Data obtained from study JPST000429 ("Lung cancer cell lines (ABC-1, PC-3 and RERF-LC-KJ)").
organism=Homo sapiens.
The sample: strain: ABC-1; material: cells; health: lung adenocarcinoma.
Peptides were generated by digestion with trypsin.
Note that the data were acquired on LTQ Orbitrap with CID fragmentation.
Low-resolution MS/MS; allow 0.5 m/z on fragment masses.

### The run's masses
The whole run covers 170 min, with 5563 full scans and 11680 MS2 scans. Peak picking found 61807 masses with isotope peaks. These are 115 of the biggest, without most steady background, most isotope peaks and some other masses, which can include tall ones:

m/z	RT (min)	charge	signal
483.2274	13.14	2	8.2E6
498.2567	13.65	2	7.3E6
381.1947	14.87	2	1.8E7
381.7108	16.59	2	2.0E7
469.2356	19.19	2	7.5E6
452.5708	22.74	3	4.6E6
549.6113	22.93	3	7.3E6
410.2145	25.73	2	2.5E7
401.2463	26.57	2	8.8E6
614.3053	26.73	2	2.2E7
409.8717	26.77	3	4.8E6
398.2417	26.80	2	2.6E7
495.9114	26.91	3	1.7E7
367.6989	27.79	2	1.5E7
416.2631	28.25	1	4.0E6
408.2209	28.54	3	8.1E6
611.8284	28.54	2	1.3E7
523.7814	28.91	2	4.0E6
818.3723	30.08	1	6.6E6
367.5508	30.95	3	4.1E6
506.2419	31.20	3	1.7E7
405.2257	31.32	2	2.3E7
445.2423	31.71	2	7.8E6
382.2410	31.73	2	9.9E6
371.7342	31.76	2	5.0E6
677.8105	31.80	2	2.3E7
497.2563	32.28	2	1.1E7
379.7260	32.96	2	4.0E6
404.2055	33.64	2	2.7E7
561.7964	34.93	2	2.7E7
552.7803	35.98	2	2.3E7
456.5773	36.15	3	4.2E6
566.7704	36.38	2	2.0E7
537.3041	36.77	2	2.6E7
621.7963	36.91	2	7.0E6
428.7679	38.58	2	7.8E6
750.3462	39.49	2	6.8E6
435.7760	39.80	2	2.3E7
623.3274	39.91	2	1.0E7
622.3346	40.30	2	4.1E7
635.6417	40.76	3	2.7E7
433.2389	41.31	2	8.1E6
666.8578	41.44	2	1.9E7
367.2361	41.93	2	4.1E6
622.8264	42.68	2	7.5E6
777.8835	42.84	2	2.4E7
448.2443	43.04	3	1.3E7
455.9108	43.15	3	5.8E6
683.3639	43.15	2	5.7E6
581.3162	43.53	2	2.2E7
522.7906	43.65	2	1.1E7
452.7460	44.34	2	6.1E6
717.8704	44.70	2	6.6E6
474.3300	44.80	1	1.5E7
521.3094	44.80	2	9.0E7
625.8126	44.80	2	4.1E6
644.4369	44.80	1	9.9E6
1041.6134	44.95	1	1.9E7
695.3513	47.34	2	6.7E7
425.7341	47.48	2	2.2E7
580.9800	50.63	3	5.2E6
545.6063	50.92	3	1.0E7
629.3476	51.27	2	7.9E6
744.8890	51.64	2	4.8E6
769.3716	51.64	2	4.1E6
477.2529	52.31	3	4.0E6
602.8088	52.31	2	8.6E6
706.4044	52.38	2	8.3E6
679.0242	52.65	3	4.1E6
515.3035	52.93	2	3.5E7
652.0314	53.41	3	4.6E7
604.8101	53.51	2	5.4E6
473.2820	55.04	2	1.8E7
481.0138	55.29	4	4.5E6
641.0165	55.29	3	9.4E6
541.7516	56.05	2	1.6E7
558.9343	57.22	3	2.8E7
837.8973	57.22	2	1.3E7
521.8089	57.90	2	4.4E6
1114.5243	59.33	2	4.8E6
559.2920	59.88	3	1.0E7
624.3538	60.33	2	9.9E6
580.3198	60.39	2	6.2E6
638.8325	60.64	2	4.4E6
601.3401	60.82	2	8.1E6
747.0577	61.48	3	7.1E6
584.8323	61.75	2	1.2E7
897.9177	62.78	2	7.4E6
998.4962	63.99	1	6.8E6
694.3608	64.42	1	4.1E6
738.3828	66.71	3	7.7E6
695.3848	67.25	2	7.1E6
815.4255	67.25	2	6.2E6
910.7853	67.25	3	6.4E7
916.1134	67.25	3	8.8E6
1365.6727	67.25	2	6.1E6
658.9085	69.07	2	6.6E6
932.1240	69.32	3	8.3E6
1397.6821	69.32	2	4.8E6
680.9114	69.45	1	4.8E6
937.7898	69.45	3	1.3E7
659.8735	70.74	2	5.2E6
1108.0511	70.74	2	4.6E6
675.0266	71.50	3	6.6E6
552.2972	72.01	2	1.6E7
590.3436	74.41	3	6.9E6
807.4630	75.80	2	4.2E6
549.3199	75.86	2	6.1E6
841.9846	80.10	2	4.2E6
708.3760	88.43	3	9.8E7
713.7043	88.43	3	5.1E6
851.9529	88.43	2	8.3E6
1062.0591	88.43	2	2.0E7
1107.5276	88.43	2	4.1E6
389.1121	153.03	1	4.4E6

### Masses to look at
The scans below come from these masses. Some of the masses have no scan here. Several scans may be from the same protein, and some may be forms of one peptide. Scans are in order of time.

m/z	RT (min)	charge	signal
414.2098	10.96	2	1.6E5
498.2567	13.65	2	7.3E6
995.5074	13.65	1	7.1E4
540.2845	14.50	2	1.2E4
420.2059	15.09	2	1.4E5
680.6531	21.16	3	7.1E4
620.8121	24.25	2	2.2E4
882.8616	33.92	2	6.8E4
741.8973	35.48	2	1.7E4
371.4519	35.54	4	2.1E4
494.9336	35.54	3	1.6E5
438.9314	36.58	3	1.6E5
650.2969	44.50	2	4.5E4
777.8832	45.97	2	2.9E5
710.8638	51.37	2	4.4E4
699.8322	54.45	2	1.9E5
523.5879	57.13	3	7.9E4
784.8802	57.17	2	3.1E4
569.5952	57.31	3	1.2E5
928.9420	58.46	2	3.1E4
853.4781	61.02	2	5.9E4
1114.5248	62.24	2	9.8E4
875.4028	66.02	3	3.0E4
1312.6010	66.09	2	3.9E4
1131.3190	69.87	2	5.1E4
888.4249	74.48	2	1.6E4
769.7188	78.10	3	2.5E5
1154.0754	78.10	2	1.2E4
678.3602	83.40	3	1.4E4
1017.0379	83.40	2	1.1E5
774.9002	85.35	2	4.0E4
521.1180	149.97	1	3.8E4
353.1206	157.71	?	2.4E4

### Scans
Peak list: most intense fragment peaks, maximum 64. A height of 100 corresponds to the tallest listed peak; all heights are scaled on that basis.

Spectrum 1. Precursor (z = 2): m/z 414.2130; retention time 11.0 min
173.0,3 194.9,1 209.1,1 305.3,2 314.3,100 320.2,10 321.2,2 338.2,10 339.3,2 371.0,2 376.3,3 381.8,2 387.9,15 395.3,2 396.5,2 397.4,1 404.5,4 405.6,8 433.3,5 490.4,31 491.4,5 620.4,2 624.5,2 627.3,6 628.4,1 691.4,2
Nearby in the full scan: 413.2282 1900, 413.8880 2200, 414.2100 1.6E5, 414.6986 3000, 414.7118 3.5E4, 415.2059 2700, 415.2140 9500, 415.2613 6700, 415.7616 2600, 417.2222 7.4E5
Annotated peaks: 314.3: y7^2, 490.4: y6, 338.2: b3, 320.2: b3-H2O, 627.3: y7, 491.4: y6 iso1, 433.3: y5, 376.3: y4, 395.3: b4, 628.4: y7 iso1
Proposed peptides:
#1 SIHGGSGGR	99%
Protein: Keratin, type I cytoskeletal 19 (KRT19, P08727) (or a close relative)

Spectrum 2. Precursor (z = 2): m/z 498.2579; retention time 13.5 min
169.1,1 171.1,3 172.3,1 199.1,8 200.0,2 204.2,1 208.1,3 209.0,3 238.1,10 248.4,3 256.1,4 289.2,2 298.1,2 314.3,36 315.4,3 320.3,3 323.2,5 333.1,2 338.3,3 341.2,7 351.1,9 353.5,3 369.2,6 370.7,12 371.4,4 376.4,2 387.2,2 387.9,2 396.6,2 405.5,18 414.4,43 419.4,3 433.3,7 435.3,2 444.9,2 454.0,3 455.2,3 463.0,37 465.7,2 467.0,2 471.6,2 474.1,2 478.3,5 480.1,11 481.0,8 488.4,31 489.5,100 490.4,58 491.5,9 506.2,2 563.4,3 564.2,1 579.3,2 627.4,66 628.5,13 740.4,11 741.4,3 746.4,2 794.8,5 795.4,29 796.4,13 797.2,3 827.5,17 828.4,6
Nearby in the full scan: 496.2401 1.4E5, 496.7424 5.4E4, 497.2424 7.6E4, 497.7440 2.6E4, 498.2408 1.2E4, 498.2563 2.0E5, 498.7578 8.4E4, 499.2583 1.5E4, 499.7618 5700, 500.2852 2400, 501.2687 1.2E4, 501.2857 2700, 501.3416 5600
Against scan 1, this peptide measures about 168.09 Da heavier. Shared peaks include that scan's y4, y5, y6, y7 and y7^2. Moved by the same mass: scan 1's b4 to 563.4 (b6 here).
Annotated peaks: 489.5: prec-H2O^2, 627.4: y7, 490.4: y6, 414.4: y9^2, 463.0: y10^2, 314.3: y7^2, 488.4: b5-H2O, 405.5: y9-H2O^2, 827.5: y9, 628.5: y7 iso1, 370.7: y8^2, 740.4: y8, 238.1: b3-H2O, 351.1: b4-H2O, 491.5: y6 iso1, 341.2: a4, 433.3: y5, 828.4: y9 iso1, 369.2: b4, 478.3: a5, 256.1: b3, 741.4: y8 iso1, 563.4: b6, 376.4: y4, 289.2: y3, 564.2: b6 iso1
Proposed peptides:
#1 APSIHGGSGGR	99%
Protein: Keratin, type I cytoskeletal 19 (KRT19, P08727) (or a close relative)

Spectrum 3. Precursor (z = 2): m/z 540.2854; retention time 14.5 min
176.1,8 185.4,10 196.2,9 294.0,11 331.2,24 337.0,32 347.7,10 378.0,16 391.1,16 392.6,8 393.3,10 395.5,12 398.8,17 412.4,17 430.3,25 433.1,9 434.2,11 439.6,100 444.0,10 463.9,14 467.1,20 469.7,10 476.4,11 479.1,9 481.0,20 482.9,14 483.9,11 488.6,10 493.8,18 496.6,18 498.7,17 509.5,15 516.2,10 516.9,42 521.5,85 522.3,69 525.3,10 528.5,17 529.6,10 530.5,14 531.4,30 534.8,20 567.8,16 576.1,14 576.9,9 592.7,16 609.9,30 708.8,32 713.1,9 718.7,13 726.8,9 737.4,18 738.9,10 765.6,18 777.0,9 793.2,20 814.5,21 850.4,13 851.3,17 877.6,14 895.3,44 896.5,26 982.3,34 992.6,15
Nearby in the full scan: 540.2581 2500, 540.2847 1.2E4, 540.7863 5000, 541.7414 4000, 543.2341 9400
Annotated peaks: 895.3: y9, 982.3: y10, 430.3: b5, 737.4: y7
Proposed peptides:
#1 PSSASTVTTTK	75%
#2 other	25%
Protein: V-set and immunoglobulin domain-containing protein 2 (VSIG2, Q96IQ7), if the peptide is right

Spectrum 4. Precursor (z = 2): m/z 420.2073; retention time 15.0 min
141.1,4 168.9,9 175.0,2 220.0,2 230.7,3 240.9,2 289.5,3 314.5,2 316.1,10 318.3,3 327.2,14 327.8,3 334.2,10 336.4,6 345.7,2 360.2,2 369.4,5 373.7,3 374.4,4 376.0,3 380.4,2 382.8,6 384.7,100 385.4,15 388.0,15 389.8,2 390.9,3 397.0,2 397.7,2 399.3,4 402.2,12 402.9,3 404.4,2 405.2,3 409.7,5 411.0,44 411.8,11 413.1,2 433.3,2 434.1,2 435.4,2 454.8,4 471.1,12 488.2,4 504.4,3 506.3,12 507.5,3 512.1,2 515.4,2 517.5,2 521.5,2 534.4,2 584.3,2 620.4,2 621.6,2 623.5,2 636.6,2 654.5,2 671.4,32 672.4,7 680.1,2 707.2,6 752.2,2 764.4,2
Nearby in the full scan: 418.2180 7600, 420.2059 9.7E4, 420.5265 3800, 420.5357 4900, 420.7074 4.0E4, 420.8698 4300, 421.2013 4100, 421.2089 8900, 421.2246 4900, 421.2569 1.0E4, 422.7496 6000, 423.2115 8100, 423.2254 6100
Relative to scan 2, the neutral mass is about 156.10 Da lighter. Shared peaks include scan 2's b4. Shifted by that mass, divided by the ion's charge: scan 2's y6 to 334.2 (y5 here), y7 to 471.1 (y6 here), y8 to 584.3 (y7 here), y9 to 671.4 (y8 here), y10^2 to 384.7 (y9^2 here).
Annotated peaks: 384.7: y9^2, 411.0: prec-H2O^2, 671.4: y8, 327.2: y8-H2O^2, 471.1: y6, 506.3: b5, 334.2: y5, 316.1: y5-H2O, 168.9: b2, 672.4: y8 iso1, 369.4: b4, 141.1: a2, 488.2: b5-H2O, 507.5: b5 iso1, 764.4: b9, 584.3: y7
Proposed peptides:
#1 APSIHGGSGG	99%
Protein: Keratin, type I cytoskeletal 19 (KRT19, P08727) (or a close relative)

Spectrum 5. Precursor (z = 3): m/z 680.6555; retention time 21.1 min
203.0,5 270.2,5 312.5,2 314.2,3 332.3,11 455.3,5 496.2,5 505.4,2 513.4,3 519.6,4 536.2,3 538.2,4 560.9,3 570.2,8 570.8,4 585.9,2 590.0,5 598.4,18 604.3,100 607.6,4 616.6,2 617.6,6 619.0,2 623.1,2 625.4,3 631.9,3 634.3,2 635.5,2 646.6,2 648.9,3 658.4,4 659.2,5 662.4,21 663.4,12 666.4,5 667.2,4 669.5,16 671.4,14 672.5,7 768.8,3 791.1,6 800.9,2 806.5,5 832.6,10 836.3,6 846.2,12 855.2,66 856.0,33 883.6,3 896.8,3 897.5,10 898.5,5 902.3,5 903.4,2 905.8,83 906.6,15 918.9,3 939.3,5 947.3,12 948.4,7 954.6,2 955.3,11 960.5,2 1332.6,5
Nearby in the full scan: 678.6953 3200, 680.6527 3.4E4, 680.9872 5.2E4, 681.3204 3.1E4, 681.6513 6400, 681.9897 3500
Annotated peaks: 604.3: b5, 947.3: b16^2 or y8, 955.3: y16^2, 897.5: y15^2, 832.6: y7, 791.1: b13^2, 658.4: y6
Proposed peptides:
#1 MDNSRDLNM[+15.9949]DC[+71.0371]VVAEIK	80%
#2 M[+15.9949]DNSRDLNMDC[+71.0371]VVAEIK	10%
#3 other	10%
The site of the modification is ambiguous.

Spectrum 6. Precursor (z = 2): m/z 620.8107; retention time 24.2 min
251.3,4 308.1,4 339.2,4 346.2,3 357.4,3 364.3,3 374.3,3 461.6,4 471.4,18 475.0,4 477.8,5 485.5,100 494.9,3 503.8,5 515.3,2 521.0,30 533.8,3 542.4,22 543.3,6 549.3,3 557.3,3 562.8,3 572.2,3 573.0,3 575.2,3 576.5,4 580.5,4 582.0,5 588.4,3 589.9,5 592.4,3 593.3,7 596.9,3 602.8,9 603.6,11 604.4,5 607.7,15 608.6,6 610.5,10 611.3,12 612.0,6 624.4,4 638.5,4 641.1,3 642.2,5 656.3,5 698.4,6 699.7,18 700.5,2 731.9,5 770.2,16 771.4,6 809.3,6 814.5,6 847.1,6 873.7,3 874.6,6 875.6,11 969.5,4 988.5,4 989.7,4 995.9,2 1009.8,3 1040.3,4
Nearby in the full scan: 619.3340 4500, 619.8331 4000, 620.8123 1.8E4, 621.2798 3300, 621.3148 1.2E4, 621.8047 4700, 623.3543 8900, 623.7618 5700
Annotated peaks: 485.5: y9^2, 521.0: y10^2, 542.4: y5, 471.4: y4, 770.2: b8, 771.4: b8 iso1, 698.4: y7, 624.4: y6-NH3, 969.5: y9, 374.3: y3, 515.3: a5
Proposed peptides:
#1 AEAPC[+71.0371]GVAPQAR	90%
Protein: Prostasin (PRSS8, Q16651)

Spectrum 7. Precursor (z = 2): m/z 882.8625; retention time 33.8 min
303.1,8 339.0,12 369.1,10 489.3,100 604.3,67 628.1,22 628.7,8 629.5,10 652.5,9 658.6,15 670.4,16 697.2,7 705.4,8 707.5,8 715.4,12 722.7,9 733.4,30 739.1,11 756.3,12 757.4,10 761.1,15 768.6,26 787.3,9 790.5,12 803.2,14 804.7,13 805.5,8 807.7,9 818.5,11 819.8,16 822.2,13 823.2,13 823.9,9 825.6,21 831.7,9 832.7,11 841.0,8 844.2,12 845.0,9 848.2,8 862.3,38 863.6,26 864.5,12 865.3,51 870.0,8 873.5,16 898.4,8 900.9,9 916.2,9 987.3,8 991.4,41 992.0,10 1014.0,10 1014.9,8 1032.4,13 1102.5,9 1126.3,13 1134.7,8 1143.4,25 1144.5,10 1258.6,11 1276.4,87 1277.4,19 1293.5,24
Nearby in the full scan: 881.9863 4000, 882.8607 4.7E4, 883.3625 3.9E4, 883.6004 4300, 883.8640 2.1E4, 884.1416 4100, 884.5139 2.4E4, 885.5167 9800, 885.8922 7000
Annotated peaks: 489.3: y4, 1276.4: b10, 604.3: y5, 991.4: y8, 862.3: y7, 733.4: y6, 1143.4: b9-H2O, 1293.5: y10, 1277.4: b10 iso1, 761.1: y12^2, 1032.4: b8, 756.3: b6-H2O, 818.5: y13^2, 1144.5: b9-H2O iso1
Proposed peptides:
#1 EDLNC[+71.0371]QEEEDPMNK	90%
Protein: Eukaryotic translation initiation factor 3 subunit G (EIF3G, O75821)

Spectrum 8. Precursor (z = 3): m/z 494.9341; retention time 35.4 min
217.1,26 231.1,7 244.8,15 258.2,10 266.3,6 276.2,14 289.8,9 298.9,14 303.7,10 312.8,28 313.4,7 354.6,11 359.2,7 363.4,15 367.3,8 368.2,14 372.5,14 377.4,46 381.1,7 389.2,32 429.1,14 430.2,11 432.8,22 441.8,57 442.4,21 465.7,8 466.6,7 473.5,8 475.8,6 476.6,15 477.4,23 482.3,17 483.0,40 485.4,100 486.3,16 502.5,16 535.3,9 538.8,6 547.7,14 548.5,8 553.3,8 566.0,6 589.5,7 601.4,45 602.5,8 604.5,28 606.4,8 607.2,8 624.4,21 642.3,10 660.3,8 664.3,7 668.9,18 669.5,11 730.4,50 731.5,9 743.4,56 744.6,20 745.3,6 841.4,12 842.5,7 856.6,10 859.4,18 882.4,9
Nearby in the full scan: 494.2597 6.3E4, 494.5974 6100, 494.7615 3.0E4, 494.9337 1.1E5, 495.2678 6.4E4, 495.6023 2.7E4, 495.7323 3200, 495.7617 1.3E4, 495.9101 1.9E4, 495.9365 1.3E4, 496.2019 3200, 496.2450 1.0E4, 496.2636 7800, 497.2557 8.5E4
Annotated peaks: 441.8: b7^2, 601.4: y5, 389.2: y3, 604.5: b10^2, 217.1: b4^2, 368.2: b6^2, 276.2: y2, 547.7: b9^2, 258.2: y2-H2O, 882.4: b7, 602.5: y5 iso1, 359.2: b6-H2O^2, 664.3: y11-H2O^2, 538.8: b9-H2O^2
Proposed peptides:
#1 HTPPC[+71.0371]KM[+15.9949]VLLTR	90%
Protein: Zinc finger protein 512B (ZNF512B, Q96KM6)

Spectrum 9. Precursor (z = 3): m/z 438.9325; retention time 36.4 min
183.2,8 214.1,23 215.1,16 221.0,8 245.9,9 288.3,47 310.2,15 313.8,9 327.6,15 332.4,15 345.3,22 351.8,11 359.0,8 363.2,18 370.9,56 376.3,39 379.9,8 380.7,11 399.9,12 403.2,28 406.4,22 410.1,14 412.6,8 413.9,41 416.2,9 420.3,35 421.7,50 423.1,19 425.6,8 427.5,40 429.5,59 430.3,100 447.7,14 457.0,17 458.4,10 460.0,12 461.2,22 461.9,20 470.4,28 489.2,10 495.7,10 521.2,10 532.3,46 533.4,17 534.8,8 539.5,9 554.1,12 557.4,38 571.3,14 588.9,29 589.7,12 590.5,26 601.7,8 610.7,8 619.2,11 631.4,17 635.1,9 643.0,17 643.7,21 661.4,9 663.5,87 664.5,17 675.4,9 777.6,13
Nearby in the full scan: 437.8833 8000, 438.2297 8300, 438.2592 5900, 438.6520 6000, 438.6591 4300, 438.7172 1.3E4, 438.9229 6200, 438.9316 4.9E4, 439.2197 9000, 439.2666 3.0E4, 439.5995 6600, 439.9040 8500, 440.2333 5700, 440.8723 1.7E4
Annotated peaks: 413.9: b9^2, 376.3: y3, 470.4: b10^2, 590.5: y5, 345.3: y6^2, 363.2: b8^2, 380.7: y7^2, 489.2: y4, 313.8: b7^2, 183.2: b2-H2O
Proposed peptides:
#1 EAGLLAAVTLTQK	90%
Protein: WD repeat-containing protein 81 (WDR81, Q562E7)

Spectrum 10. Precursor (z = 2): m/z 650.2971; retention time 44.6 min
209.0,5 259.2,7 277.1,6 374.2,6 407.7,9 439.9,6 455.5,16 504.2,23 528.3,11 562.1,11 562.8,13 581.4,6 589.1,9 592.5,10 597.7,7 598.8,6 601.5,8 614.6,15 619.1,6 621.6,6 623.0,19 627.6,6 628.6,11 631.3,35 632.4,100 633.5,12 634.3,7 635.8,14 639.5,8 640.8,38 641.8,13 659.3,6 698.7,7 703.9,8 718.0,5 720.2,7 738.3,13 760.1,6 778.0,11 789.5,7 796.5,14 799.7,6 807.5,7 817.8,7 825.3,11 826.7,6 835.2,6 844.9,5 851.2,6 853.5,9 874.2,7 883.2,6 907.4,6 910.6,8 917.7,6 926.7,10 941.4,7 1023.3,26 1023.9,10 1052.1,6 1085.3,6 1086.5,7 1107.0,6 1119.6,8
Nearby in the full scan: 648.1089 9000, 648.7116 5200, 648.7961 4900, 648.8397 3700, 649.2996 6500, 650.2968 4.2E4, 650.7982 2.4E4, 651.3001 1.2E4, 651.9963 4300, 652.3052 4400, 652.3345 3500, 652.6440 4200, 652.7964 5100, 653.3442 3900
Annotated peaks: 640.8: prec-H2O^2, 631.3: b7-H2O, 1023.3: b11, 504.2: y7, 796.5: b8, 738.3: y9, 825.3: y10, 562.1: b6, 853.5: b9, 1119.6: b13-H2O, 720.2: y9-H2O, 259.2: y4-H2O, 807.5: y10-H2O, 374.2: b4, 277.1: y4, 835.2: b9-H2O
Proposed peptides:
#1 QSSATSSFGGLGGGS	99%
Protein: Keratin, type I cytoskeletal 19 (KRT19, P08727) (or a close relative)

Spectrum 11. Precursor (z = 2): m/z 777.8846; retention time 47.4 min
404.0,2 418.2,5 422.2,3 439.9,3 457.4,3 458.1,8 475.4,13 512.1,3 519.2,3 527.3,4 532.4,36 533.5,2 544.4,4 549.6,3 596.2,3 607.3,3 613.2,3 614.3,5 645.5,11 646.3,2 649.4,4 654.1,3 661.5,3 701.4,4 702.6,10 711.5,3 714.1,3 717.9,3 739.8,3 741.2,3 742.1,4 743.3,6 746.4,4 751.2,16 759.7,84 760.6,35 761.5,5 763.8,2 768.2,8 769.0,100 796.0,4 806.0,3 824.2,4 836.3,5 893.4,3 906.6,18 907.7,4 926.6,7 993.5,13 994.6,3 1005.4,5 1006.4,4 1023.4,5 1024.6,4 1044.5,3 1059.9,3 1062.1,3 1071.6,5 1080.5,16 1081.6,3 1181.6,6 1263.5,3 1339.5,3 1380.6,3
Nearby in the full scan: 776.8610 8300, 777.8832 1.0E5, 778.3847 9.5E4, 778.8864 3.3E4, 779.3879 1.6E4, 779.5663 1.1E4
Compared with scan 10, this peptide measures about 255.17 Da heavier. Moved by the same mass: scan 10's y4 to 532.4 (y6 here), y7 to 759.7 (y9 here), y9 to 993.5 (y11 here).
Annotated peaks: 769.0: prec-H2O^2, 759.7: y9, 532.4: y6, 760.6: y9 iso1, 906.6: y10, 1080.5: b12 or y12, 993.5: y11, 475.4: y5 or b5, 645.5: y7, 702.6: y8, 1181.6: y13, 418.2: y4, 544.4: b6-H2O, 649.4: b7, 907.7: y10 iso1, 1380.6: b16, 994.6: y11 iso1, 533.5: y6 iso1
Proposed peptides:
#1 QSSATSSFGGLGGGSVR	99%
Protein: Keratin, type I cytoskeletal 19 (KRT19, P08727) (or a close relative)

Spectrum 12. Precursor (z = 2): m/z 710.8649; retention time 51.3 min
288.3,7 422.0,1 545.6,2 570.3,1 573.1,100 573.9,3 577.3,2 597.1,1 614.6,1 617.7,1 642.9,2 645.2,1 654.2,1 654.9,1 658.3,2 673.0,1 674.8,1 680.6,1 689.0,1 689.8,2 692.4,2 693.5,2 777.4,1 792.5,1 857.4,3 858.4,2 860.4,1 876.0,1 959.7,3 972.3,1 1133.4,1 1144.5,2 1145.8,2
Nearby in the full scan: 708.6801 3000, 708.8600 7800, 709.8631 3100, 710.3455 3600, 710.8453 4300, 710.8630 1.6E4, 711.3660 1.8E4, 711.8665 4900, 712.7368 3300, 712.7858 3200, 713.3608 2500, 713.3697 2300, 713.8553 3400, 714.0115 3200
Annotated peaks: 573.1: y10^2, 288.3: y2, 692.4: b6
Proposed peptides:
#1 TC[+71.0371]TVSELEAQLR	35%
#2 TGSLEEMTQRLR	10%
#3 other	55%
More than one sequence is compatible with the scan.
Protein: Golgin subfamily A member 4 (GOLGA4, Q13439), if the peptide is right

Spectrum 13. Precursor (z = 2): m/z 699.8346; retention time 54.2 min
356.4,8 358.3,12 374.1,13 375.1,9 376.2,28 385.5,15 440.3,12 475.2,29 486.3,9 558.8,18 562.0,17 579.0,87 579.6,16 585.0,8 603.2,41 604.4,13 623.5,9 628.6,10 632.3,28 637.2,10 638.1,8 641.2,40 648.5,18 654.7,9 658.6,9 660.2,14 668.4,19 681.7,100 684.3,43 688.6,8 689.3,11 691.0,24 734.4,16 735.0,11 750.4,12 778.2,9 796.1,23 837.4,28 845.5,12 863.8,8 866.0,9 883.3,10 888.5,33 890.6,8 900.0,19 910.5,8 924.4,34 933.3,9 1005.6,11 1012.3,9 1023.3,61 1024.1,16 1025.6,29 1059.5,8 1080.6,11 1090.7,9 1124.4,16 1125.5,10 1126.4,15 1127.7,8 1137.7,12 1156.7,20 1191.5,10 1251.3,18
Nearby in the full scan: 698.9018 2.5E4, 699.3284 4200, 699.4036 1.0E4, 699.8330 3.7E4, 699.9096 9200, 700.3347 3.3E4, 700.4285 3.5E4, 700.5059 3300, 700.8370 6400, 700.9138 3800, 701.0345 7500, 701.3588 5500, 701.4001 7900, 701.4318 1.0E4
Relative to scan 10, this peptide measures about 99.08 Da heavier. Shared peaks include scan 10's b4, b6, b8 and b11. Moved by the same mass: that scan's y4 to 376.2 (y5 here), y7 to 603.2 (y8 here), y9 to 837.4 (y10 here), y10 to 924.4 (y11 here).
Annotated peaks: 1023.3: b11, 603.2: y8, 924.4: y11, 1025.6: y12, 475.2: b5, 837.4: y10, 376.2: y5, 691.0: prec-H2O^2, 796.1: b8, 562.0: b6, 1024.1: b11 iso1, 374.1: b4, 750.4: y9, 778.2: b8-H2O, 910.5: b10
Proposed peptides:
#1 QSSATSSFGGLGGGSV	99%
Protein: Keratin, type I cytoskeletal 19 (KRT19, P08727) (or a close relative)

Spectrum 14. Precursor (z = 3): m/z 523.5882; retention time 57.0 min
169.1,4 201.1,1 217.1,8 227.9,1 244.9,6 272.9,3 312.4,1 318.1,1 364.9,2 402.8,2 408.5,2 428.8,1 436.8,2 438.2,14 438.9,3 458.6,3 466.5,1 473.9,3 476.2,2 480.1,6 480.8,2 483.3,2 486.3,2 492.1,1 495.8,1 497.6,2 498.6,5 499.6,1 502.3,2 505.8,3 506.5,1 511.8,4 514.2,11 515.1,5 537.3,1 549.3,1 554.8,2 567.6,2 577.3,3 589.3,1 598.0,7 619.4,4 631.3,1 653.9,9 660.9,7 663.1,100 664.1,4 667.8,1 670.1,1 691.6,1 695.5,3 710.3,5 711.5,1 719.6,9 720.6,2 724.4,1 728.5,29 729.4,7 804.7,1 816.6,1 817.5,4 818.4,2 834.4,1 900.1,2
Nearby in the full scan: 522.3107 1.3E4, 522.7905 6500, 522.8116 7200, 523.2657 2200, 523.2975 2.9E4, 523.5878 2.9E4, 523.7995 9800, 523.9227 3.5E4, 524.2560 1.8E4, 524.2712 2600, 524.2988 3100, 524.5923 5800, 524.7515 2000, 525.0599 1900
Annotated peaks: 663.1: y11^2, 728.5: y12^2, 719.6: b12^2 or y12-H2O^2, 653.9: y11-H2O^2, 217.1: a2, 598.0: y5, 244.9: b2, 619.4: y10^2, 483.3: y4, 554.8: y9^2
Proposed peptides:
#1 LMSELYHPDDHVL	98%
Protein: Translation initiation factor eIF2B subunit beta (EIF2B2, P49770)

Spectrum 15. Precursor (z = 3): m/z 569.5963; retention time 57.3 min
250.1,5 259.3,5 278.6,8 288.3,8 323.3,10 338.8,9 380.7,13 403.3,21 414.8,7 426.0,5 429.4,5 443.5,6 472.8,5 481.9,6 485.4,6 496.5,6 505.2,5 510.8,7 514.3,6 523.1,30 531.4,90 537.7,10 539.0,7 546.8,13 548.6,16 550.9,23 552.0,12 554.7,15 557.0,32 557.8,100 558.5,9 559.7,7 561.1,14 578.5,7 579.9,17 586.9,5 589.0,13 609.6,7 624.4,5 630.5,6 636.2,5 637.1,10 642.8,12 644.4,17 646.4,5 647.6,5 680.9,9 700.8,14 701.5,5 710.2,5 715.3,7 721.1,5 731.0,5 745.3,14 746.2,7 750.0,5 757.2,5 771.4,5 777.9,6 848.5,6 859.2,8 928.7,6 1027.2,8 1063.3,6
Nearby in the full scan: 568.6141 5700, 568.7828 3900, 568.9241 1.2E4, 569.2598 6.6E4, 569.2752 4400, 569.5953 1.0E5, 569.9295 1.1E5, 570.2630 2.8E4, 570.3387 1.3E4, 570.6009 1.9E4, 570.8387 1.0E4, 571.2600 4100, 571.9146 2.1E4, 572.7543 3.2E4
Annotated peaks: nothing assigned
Proposed peptides: no confident match

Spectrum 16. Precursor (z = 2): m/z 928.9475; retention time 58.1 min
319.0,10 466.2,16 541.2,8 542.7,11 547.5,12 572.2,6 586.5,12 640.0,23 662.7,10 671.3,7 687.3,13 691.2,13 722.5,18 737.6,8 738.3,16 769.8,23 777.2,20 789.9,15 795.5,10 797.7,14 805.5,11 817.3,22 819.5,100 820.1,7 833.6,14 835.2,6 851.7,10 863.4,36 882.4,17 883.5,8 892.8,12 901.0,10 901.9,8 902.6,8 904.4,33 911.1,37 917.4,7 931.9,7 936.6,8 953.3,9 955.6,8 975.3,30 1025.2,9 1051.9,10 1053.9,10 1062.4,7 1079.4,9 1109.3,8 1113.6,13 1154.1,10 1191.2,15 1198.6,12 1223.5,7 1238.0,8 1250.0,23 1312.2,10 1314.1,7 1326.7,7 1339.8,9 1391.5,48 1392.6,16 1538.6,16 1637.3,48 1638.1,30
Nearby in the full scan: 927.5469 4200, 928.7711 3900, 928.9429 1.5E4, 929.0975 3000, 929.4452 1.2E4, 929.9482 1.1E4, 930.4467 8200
Annotated peaks: 1391.5: b15, 904.4: b10, 975.3: b11, 777.2: y7-H2O, 882.4: y8, 1538.6: b16, 466.2: y4, 1392.6: b15 iso1, 687.3: b7-H2O, 319.0: y3, 795.5: y7, 953.3: y9, 883.5: y8 iso1, 1223.5: y13, 1062.4: b12
Proposed peptides:
#1 YTPSGQAGAAASESLFVSN	99%
Protein: Fructose-bisphosphate aldolase A (ALDOA, P04075)

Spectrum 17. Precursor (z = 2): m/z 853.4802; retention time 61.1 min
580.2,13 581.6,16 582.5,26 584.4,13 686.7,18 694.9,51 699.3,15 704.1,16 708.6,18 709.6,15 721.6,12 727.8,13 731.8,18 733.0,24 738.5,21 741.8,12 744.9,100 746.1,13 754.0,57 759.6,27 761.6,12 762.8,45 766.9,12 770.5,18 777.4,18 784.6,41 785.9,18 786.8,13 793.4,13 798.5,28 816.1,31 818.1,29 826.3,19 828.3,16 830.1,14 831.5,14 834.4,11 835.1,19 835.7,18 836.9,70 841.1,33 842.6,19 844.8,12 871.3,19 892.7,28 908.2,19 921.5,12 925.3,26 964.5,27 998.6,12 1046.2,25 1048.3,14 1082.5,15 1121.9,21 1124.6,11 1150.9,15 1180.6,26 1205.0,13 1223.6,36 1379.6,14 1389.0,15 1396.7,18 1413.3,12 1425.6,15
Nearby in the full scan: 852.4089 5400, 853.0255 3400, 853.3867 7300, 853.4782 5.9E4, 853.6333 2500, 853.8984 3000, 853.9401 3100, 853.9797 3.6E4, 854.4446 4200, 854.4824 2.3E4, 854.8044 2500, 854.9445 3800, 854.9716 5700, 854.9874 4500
Annotated peaks: 1223.6: b11, 798.5: b7, 582.5: b5 or y5, 733.0: y13^2, 844.8: prec-H2O^2, 1124.6: y10 or b10
Proposed peptides:
#1 IQNILSEKPTVTTVY	95%
Protein: Serum paraoxonase/arylesterase 2 (PON2, Q15165)

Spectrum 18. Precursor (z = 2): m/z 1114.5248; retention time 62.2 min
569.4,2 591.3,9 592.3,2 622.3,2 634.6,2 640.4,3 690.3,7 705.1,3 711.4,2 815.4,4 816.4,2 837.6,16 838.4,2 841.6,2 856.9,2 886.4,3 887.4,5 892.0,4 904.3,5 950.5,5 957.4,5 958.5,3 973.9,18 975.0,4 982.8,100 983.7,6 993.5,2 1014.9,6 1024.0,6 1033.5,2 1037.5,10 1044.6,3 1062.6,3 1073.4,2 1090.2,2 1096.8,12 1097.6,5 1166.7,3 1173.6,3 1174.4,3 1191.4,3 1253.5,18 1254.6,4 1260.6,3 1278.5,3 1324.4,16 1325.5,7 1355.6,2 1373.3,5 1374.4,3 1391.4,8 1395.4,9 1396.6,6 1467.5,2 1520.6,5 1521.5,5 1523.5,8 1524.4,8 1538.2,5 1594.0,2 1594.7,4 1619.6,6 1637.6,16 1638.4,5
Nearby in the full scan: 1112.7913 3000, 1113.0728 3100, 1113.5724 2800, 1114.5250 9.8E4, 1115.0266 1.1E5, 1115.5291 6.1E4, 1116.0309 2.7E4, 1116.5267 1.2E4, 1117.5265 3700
Relative to scan 16, this peptide measures about 371.15 Da heavier. The peaks in common include scan 16's b10 and b15. Shifted by that mass: scan 16's y3 to 690.3 (y6 here), y4 to 837.6 (y7 here), y8 to 1253.5 (y11 here), y9 to 1324.4 (y12 here), y13 to 1594.7 (y16 here).
Annotated peaks: 982.8: y20^2, 973.9: y20-H2O^2 or y20-NH3^2, 1253.5: y11, 1324.4: y12, 837.6: y7, 1637.6: b17, 1037.5: y9, 1395.4: y13, 591.3: y5, 1523.5: y15, 1524.4: y15 iso1, 1391.4: b15, 1325.5: y12 iso1, 690.3: y6, 1396.6: y13 iso1, 1619.6: b17-H2O, 1521.5: b16-NH3, 887.4: b10-NH3, 957.4: b11-H2O, 1638.4: b17 iso1, 904.3: b10, 950.5: y8, 1520.6: b16-H2O, 815.4: b9-H2O, 1254.6: y11 iso1, 1594.7: y16, 1174.4: b13-NH3, 886.4: b10-H2O, 705.1: b7, 1278.5: b14, 1191.4: b13, 838.4: y7 iso1, 592.3: y5 iso1
Proposed peptides:
#1 YTPSGQAGAAASESLFVSNHAY	99%
Protein: Fructose-bisphosphate aldolase A (ALDOA, P04075)

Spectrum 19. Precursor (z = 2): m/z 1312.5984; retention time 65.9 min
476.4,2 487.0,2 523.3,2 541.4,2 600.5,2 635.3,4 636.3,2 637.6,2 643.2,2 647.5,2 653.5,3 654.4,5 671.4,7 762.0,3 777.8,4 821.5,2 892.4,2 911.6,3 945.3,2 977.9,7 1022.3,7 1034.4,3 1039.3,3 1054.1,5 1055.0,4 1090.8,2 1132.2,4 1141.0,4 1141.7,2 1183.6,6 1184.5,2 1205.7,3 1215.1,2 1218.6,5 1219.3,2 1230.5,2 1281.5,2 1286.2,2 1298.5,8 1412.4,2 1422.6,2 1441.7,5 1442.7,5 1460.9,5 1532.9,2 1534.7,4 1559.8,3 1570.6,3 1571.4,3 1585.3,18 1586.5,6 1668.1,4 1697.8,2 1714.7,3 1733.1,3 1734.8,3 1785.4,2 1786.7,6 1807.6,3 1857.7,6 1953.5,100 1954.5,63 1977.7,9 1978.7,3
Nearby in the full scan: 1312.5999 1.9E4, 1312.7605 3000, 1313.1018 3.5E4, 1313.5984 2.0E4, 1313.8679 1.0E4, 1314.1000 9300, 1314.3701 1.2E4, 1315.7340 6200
Annotated peaks: 1953.5: y17, 1954.5: y17 iso1, 1585.3: y13, 1977.7: b18, 1298.5: y11, 671.4: b7, 1022.3: b11-NH3, 1586.5: y13 iso1, 654.4: b7-NH3, 1442.7: b14 iso1, 1441.7: b14, 1218.6: y22^2, 1978.7: b18 iso1, 1039.3: b11, 1570.6: b15, 1714.7: y14, 643.2: a7, 892.4: b10-H2O, 647.5: y6
Proposed peptides:
#1 STGVVNIPAAEC[+71.0371]LDEYEDDEAGQK	90%
Protein: PRKC apoptosis WT1 regulator protein (PAWR, Q96IZ0)

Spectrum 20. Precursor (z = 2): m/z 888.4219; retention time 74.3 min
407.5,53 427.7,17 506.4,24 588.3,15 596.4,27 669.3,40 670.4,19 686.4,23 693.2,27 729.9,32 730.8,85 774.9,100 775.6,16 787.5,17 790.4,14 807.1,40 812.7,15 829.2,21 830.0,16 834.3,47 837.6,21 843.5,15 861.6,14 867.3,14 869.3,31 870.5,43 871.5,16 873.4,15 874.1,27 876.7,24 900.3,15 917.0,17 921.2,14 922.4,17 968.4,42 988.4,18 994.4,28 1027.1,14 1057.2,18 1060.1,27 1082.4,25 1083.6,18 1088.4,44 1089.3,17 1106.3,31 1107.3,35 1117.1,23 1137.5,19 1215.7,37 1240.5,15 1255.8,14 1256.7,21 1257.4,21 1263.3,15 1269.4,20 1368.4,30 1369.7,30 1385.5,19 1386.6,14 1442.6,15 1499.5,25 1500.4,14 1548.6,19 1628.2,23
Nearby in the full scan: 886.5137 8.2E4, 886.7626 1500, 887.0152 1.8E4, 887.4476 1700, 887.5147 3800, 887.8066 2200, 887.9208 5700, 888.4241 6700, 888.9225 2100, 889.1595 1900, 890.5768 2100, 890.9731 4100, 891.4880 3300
Annotated peaks: 774.9: y12^2, 1088.4: b9-H2O, 968.4: y8, 669.3: y5, 807.1: b6, 1106.3: b9, 1368.4: b11 or y11-NH3, 693.2: b5, 1499.5: b12, 1082.4: y9, 506.4: y4, 1256.7: y10, 1269.4: b10, 670.4: y5 iso1, 1548.6: y12, 1385.5: y11, 1083.6: y9 iso1, 1089.3: b9-H2O iso1, 790.4: b6-NH3, 1500.4: b12 iso1, 1386.6: y11 iso1
Proposed peptides:
#1 LLYEC[+71.0371]NPMAYVMEK selected as M+1	90%
Protein: Fructose-1,6-bisphosphatase 1 (FBP1, P09467)

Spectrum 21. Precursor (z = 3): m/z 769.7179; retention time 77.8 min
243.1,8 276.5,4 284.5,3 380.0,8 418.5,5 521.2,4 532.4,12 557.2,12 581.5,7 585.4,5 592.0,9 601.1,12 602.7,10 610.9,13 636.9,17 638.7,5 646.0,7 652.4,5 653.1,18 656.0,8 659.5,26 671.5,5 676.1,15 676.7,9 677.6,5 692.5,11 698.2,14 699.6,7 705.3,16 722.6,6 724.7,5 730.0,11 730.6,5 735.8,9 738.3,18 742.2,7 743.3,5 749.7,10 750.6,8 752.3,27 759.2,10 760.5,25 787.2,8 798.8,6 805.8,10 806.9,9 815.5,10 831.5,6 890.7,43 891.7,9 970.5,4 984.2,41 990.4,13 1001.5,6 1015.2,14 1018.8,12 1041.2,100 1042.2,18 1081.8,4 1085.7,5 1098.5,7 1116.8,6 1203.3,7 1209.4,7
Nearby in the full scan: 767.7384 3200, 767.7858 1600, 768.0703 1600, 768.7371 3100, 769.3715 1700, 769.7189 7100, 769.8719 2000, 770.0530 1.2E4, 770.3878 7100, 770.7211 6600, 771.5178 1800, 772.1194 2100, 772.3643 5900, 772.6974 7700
Annotated peaks: 1041.2: y10, 984.2: y9 or b10, 1042.2: y10 iso1, 653.1: b15-H2O^2 or y14-H2O^2, 1015.2: b22-H2O^2, 759.2: y6, 380.0: y6^2, 1098.5: y11, 646.0: y5, 742.2: y6-NH3, 521.2: y10^2
Proposed peptides:
#1 EPGWLGEGASPGAGGGAPLQEELK	90%
Protein: Microtubule cross-linking factor 1 (MTCL1, Q9Y4B5)

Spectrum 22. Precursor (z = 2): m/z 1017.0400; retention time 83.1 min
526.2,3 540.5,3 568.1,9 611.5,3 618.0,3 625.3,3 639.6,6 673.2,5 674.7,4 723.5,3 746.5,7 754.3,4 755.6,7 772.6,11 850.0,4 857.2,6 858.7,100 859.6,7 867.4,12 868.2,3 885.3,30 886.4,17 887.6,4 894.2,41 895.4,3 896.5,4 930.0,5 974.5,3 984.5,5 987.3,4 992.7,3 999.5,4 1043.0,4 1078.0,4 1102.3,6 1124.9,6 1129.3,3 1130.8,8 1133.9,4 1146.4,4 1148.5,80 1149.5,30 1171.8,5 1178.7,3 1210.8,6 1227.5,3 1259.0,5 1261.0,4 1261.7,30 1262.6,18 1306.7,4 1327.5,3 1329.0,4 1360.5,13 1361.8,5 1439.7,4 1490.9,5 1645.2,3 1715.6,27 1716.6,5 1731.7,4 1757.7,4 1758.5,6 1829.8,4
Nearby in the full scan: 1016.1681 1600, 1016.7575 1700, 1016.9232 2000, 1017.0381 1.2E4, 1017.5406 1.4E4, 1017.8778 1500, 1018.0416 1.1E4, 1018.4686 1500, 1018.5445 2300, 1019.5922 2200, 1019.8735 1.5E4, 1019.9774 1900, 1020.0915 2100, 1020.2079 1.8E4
Annotated peaks: 858.7: y15^2, 1148.5: y10, 894.2: y16^2, 885.3: b8, 1149.5: y10 iso1, 1261.7: y11, 1715.6: y15, 1262.6: y11 iso1, 886.4: b8 iso1, 1360.5: y12, 867.4: b8-H2O, 772.6: b7, 1716.6: y15 iso1, 673.2: b6, 1757.7: b16, 754.3: b7-H2O, 1129.3: b10, 868.2: b8-H2O iso1
Proposed peptides:
#1 FVAPEEVLPFTEGDILEK	99%
Protein: Translation initiation factor eIF2B subunit beta (EIF2B2, P49770)

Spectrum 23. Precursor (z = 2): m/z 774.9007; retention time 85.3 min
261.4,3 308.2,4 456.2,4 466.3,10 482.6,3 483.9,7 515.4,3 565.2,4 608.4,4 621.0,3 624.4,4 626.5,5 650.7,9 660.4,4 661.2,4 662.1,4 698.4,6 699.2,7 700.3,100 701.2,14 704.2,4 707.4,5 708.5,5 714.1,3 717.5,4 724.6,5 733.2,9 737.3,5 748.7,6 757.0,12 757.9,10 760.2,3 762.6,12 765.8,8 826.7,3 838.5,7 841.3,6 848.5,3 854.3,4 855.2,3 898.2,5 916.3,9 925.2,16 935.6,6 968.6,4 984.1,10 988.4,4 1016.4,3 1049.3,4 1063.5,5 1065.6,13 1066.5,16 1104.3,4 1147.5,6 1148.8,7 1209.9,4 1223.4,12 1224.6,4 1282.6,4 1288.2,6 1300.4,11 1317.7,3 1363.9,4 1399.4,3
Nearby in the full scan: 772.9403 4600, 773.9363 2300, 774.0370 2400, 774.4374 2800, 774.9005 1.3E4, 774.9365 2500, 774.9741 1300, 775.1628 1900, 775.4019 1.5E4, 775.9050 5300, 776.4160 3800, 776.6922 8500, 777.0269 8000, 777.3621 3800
Annotated peaks: 700.3: y6, 701.2: y6 iso1, 762.6: b6, 765.8: prec-H2O^2
Proposed peptides:
#1 C[+71.0371]LIVDFSNPEVNK	40%
#2 other	60%
Protein: Isoform 4 of Ubiquitin-like modifier-activating enzyme 6 (UBA6, A0AVT1-4), if the peptide is right

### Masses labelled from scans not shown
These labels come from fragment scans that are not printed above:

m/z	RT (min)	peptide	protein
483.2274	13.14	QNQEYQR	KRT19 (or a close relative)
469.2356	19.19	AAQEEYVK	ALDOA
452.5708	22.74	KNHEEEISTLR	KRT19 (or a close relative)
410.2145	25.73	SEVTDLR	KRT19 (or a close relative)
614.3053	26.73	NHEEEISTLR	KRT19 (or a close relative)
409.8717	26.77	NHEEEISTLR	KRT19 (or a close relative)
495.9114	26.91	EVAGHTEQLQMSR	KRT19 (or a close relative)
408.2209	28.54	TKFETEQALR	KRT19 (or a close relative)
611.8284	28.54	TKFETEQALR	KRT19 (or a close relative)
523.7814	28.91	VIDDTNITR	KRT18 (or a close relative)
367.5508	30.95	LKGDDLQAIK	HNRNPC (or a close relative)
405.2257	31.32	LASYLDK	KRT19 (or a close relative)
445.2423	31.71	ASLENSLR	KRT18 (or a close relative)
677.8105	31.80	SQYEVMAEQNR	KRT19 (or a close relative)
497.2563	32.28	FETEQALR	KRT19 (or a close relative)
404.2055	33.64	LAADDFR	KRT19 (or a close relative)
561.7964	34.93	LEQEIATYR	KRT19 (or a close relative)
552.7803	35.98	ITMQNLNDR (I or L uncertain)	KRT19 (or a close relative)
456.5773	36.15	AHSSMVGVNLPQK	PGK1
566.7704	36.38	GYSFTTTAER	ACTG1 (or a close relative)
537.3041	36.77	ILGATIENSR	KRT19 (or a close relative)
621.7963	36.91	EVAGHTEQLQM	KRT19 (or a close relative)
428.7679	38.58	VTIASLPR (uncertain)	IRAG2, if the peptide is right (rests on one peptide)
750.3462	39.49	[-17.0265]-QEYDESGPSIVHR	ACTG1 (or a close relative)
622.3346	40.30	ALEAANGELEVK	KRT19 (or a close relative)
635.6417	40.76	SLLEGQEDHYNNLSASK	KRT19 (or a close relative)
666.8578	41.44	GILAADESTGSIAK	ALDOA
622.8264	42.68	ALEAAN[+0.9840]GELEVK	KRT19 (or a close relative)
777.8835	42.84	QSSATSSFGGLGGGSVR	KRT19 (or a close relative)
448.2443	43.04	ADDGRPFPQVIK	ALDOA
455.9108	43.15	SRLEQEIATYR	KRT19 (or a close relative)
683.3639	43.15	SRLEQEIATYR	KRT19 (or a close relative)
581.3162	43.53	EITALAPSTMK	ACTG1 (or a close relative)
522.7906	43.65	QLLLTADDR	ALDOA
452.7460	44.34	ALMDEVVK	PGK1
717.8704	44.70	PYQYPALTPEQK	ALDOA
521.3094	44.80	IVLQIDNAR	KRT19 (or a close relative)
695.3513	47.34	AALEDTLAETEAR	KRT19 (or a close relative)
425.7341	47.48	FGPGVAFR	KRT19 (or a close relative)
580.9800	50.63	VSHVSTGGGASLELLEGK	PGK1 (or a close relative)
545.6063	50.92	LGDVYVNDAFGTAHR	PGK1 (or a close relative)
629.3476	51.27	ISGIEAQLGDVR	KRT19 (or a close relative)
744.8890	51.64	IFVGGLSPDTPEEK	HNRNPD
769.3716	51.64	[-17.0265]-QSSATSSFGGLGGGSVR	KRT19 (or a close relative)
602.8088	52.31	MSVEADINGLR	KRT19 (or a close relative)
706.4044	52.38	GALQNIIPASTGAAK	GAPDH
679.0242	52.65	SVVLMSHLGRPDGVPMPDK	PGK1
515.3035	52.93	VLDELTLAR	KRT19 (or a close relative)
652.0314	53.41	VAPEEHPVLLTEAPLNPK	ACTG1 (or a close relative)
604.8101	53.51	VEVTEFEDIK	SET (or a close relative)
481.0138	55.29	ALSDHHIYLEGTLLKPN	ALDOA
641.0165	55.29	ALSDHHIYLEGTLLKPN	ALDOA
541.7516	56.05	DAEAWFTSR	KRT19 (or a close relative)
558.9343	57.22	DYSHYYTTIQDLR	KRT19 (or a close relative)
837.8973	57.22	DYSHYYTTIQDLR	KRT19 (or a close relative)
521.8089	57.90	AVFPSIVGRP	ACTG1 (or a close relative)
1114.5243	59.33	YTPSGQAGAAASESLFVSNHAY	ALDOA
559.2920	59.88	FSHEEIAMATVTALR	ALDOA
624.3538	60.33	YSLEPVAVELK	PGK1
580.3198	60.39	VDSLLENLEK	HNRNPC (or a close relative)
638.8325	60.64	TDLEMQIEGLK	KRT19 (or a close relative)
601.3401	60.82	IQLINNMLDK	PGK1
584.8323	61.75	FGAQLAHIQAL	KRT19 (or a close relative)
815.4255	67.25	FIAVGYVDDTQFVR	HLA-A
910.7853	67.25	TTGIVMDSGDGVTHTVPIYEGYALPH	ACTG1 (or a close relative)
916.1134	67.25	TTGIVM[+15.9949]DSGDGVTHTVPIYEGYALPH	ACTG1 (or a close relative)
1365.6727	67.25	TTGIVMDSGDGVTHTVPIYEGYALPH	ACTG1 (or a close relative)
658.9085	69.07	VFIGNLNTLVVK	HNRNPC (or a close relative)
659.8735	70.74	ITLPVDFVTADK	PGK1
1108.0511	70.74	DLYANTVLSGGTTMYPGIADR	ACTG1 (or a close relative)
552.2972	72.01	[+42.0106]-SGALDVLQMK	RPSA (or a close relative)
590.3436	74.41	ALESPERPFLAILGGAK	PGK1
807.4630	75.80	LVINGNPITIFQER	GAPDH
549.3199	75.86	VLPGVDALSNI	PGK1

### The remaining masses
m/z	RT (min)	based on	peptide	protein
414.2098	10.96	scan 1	SIHGGSGGR	KRT19 (or a close relative)
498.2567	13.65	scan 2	APSIHGGSGGR	KRT19 (or a close relative)
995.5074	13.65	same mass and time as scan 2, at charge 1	APSIHGGSGGR	KRT19 (or a close relative)
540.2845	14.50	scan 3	PSSASTVTTTK (uncertain)	VSIG2, if the peptide is right
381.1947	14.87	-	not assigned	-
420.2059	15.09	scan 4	APSIHGGSGG	KRT19 (or a close relative)
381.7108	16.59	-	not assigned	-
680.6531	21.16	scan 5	MDNSRDLNM[+15.9949]DC[+71.0371]VVAEIK (site uncertain)	-
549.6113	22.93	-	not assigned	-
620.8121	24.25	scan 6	AEAPC[+71.0371]GVAPQAR	PRSS8
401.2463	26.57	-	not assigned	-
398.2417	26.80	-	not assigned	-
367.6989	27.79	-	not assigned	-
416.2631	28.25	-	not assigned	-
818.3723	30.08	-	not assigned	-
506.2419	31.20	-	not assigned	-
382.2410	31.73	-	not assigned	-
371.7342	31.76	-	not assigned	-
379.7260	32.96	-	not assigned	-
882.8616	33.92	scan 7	EDLNC[+71.0371]QEEEDPMNK	EIF3G
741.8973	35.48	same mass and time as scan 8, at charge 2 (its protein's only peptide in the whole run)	HTPPC[+71.0371]KM[+15.9949]VLLTR	ZNF512B (rests on one peptide)
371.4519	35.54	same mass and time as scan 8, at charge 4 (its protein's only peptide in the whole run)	HTPPC[+71.0371]KM[+15.9949]VLLTR	ZNF512B (rests on one peptide)
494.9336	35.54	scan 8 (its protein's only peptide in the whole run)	HTPPC[+71.0371]KM[+15.9949]VLLTR	ZNF512B (rests on one peptide)
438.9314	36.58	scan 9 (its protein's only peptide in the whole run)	EAGLLAAVTLTQK	WDR81 (rests on one peptide)
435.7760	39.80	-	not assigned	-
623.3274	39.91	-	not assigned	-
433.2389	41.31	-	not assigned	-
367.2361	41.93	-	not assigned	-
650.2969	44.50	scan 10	QSSATSSFGGLGGGS	KRT19 (or a close relative)
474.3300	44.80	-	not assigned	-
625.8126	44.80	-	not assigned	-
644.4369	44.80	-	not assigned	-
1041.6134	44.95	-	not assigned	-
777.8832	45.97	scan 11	QSSATSSFGGLGGGSVR	KRT19 (or a close relative)
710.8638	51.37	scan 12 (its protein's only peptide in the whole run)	TC[+71.0371]TVSELEAQLR (only a guess)	GOLGA4, if the peptide is right (rests on one peptide)
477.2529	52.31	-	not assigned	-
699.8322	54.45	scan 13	QSSATSSFGGLGGGSV	KRT19 (or a close relative)
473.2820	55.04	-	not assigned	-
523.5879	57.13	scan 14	LMSELYHPDDHVL	EIF2B2
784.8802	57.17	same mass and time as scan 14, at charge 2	LMSELYHPDDHVL	EIF2B2
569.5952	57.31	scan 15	not assigned	-
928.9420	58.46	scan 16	YTPSGQAGAAASESLFVSN	ALDOA
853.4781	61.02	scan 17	IQNILSEKPTVTTVY	PON2
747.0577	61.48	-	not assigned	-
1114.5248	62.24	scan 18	YTPSGQAGAAASESLFVSNHAY	ALDOA
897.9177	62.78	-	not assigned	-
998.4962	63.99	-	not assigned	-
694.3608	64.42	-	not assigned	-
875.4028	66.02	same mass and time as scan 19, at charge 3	STGVVNIPAAEC[+71.0371]LDEYEDDEAGQK	PAWR
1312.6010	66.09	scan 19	STGVVNIPAAEC[+71.0371]LDEYEDDEAGQK	PAWR
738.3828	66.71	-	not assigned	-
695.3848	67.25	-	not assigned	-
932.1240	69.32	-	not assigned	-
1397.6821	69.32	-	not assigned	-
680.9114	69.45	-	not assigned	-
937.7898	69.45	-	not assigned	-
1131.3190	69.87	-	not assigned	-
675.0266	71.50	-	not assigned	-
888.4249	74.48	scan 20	LLYEC[+71.0371]NPMAYVMEK selected as M+1	FBP1
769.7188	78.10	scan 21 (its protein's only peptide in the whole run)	EPGWLGEGASPGAGGGAPLQEELK	MTCL1 (rests on one peptide)
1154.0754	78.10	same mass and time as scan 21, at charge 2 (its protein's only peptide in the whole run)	EPGWLGEGASPGAGGGAPLQEELK	MTCL1 (rests on one peptide)
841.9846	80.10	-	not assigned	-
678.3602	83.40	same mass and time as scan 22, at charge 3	FVAPEEVLPFTEGDILEK	EIF2B2
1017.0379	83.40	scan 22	FVAPEEVLPFTEGDILEK	EIF2B2
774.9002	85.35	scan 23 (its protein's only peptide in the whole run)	C[+71.0371]LIVDFSNPEVNK (only a guess)	UBA6, if the peptide is right (rests on one peptide)
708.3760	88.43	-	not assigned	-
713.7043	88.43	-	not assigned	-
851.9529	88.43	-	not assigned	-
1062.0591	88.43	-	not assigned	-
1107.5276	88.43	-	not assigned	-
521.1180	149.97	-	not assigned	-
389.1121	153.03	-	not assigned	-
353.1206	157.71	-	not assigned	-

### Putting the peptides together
- Scans 1, 2, 4, 10, 11 and 13: 6 peptides of Keratin, type I cytoskeletal 19 (KRT19, P08727). These scans cover residues 8-24 and 33-43 of its 400 residues.
- Scans 14 and 22: 2 peptides of Translation initiation factor eIF2B subunit beta (EIF2B2, P49770). These scans cover residues 288-305 and 339-351 of its 351 residues.
- Scans 16 and 18: 2 peptides of Fructose-bisphosphate aldolase A (ALDOA, P04075). These scans cover residues 343-364 of its 364 residues.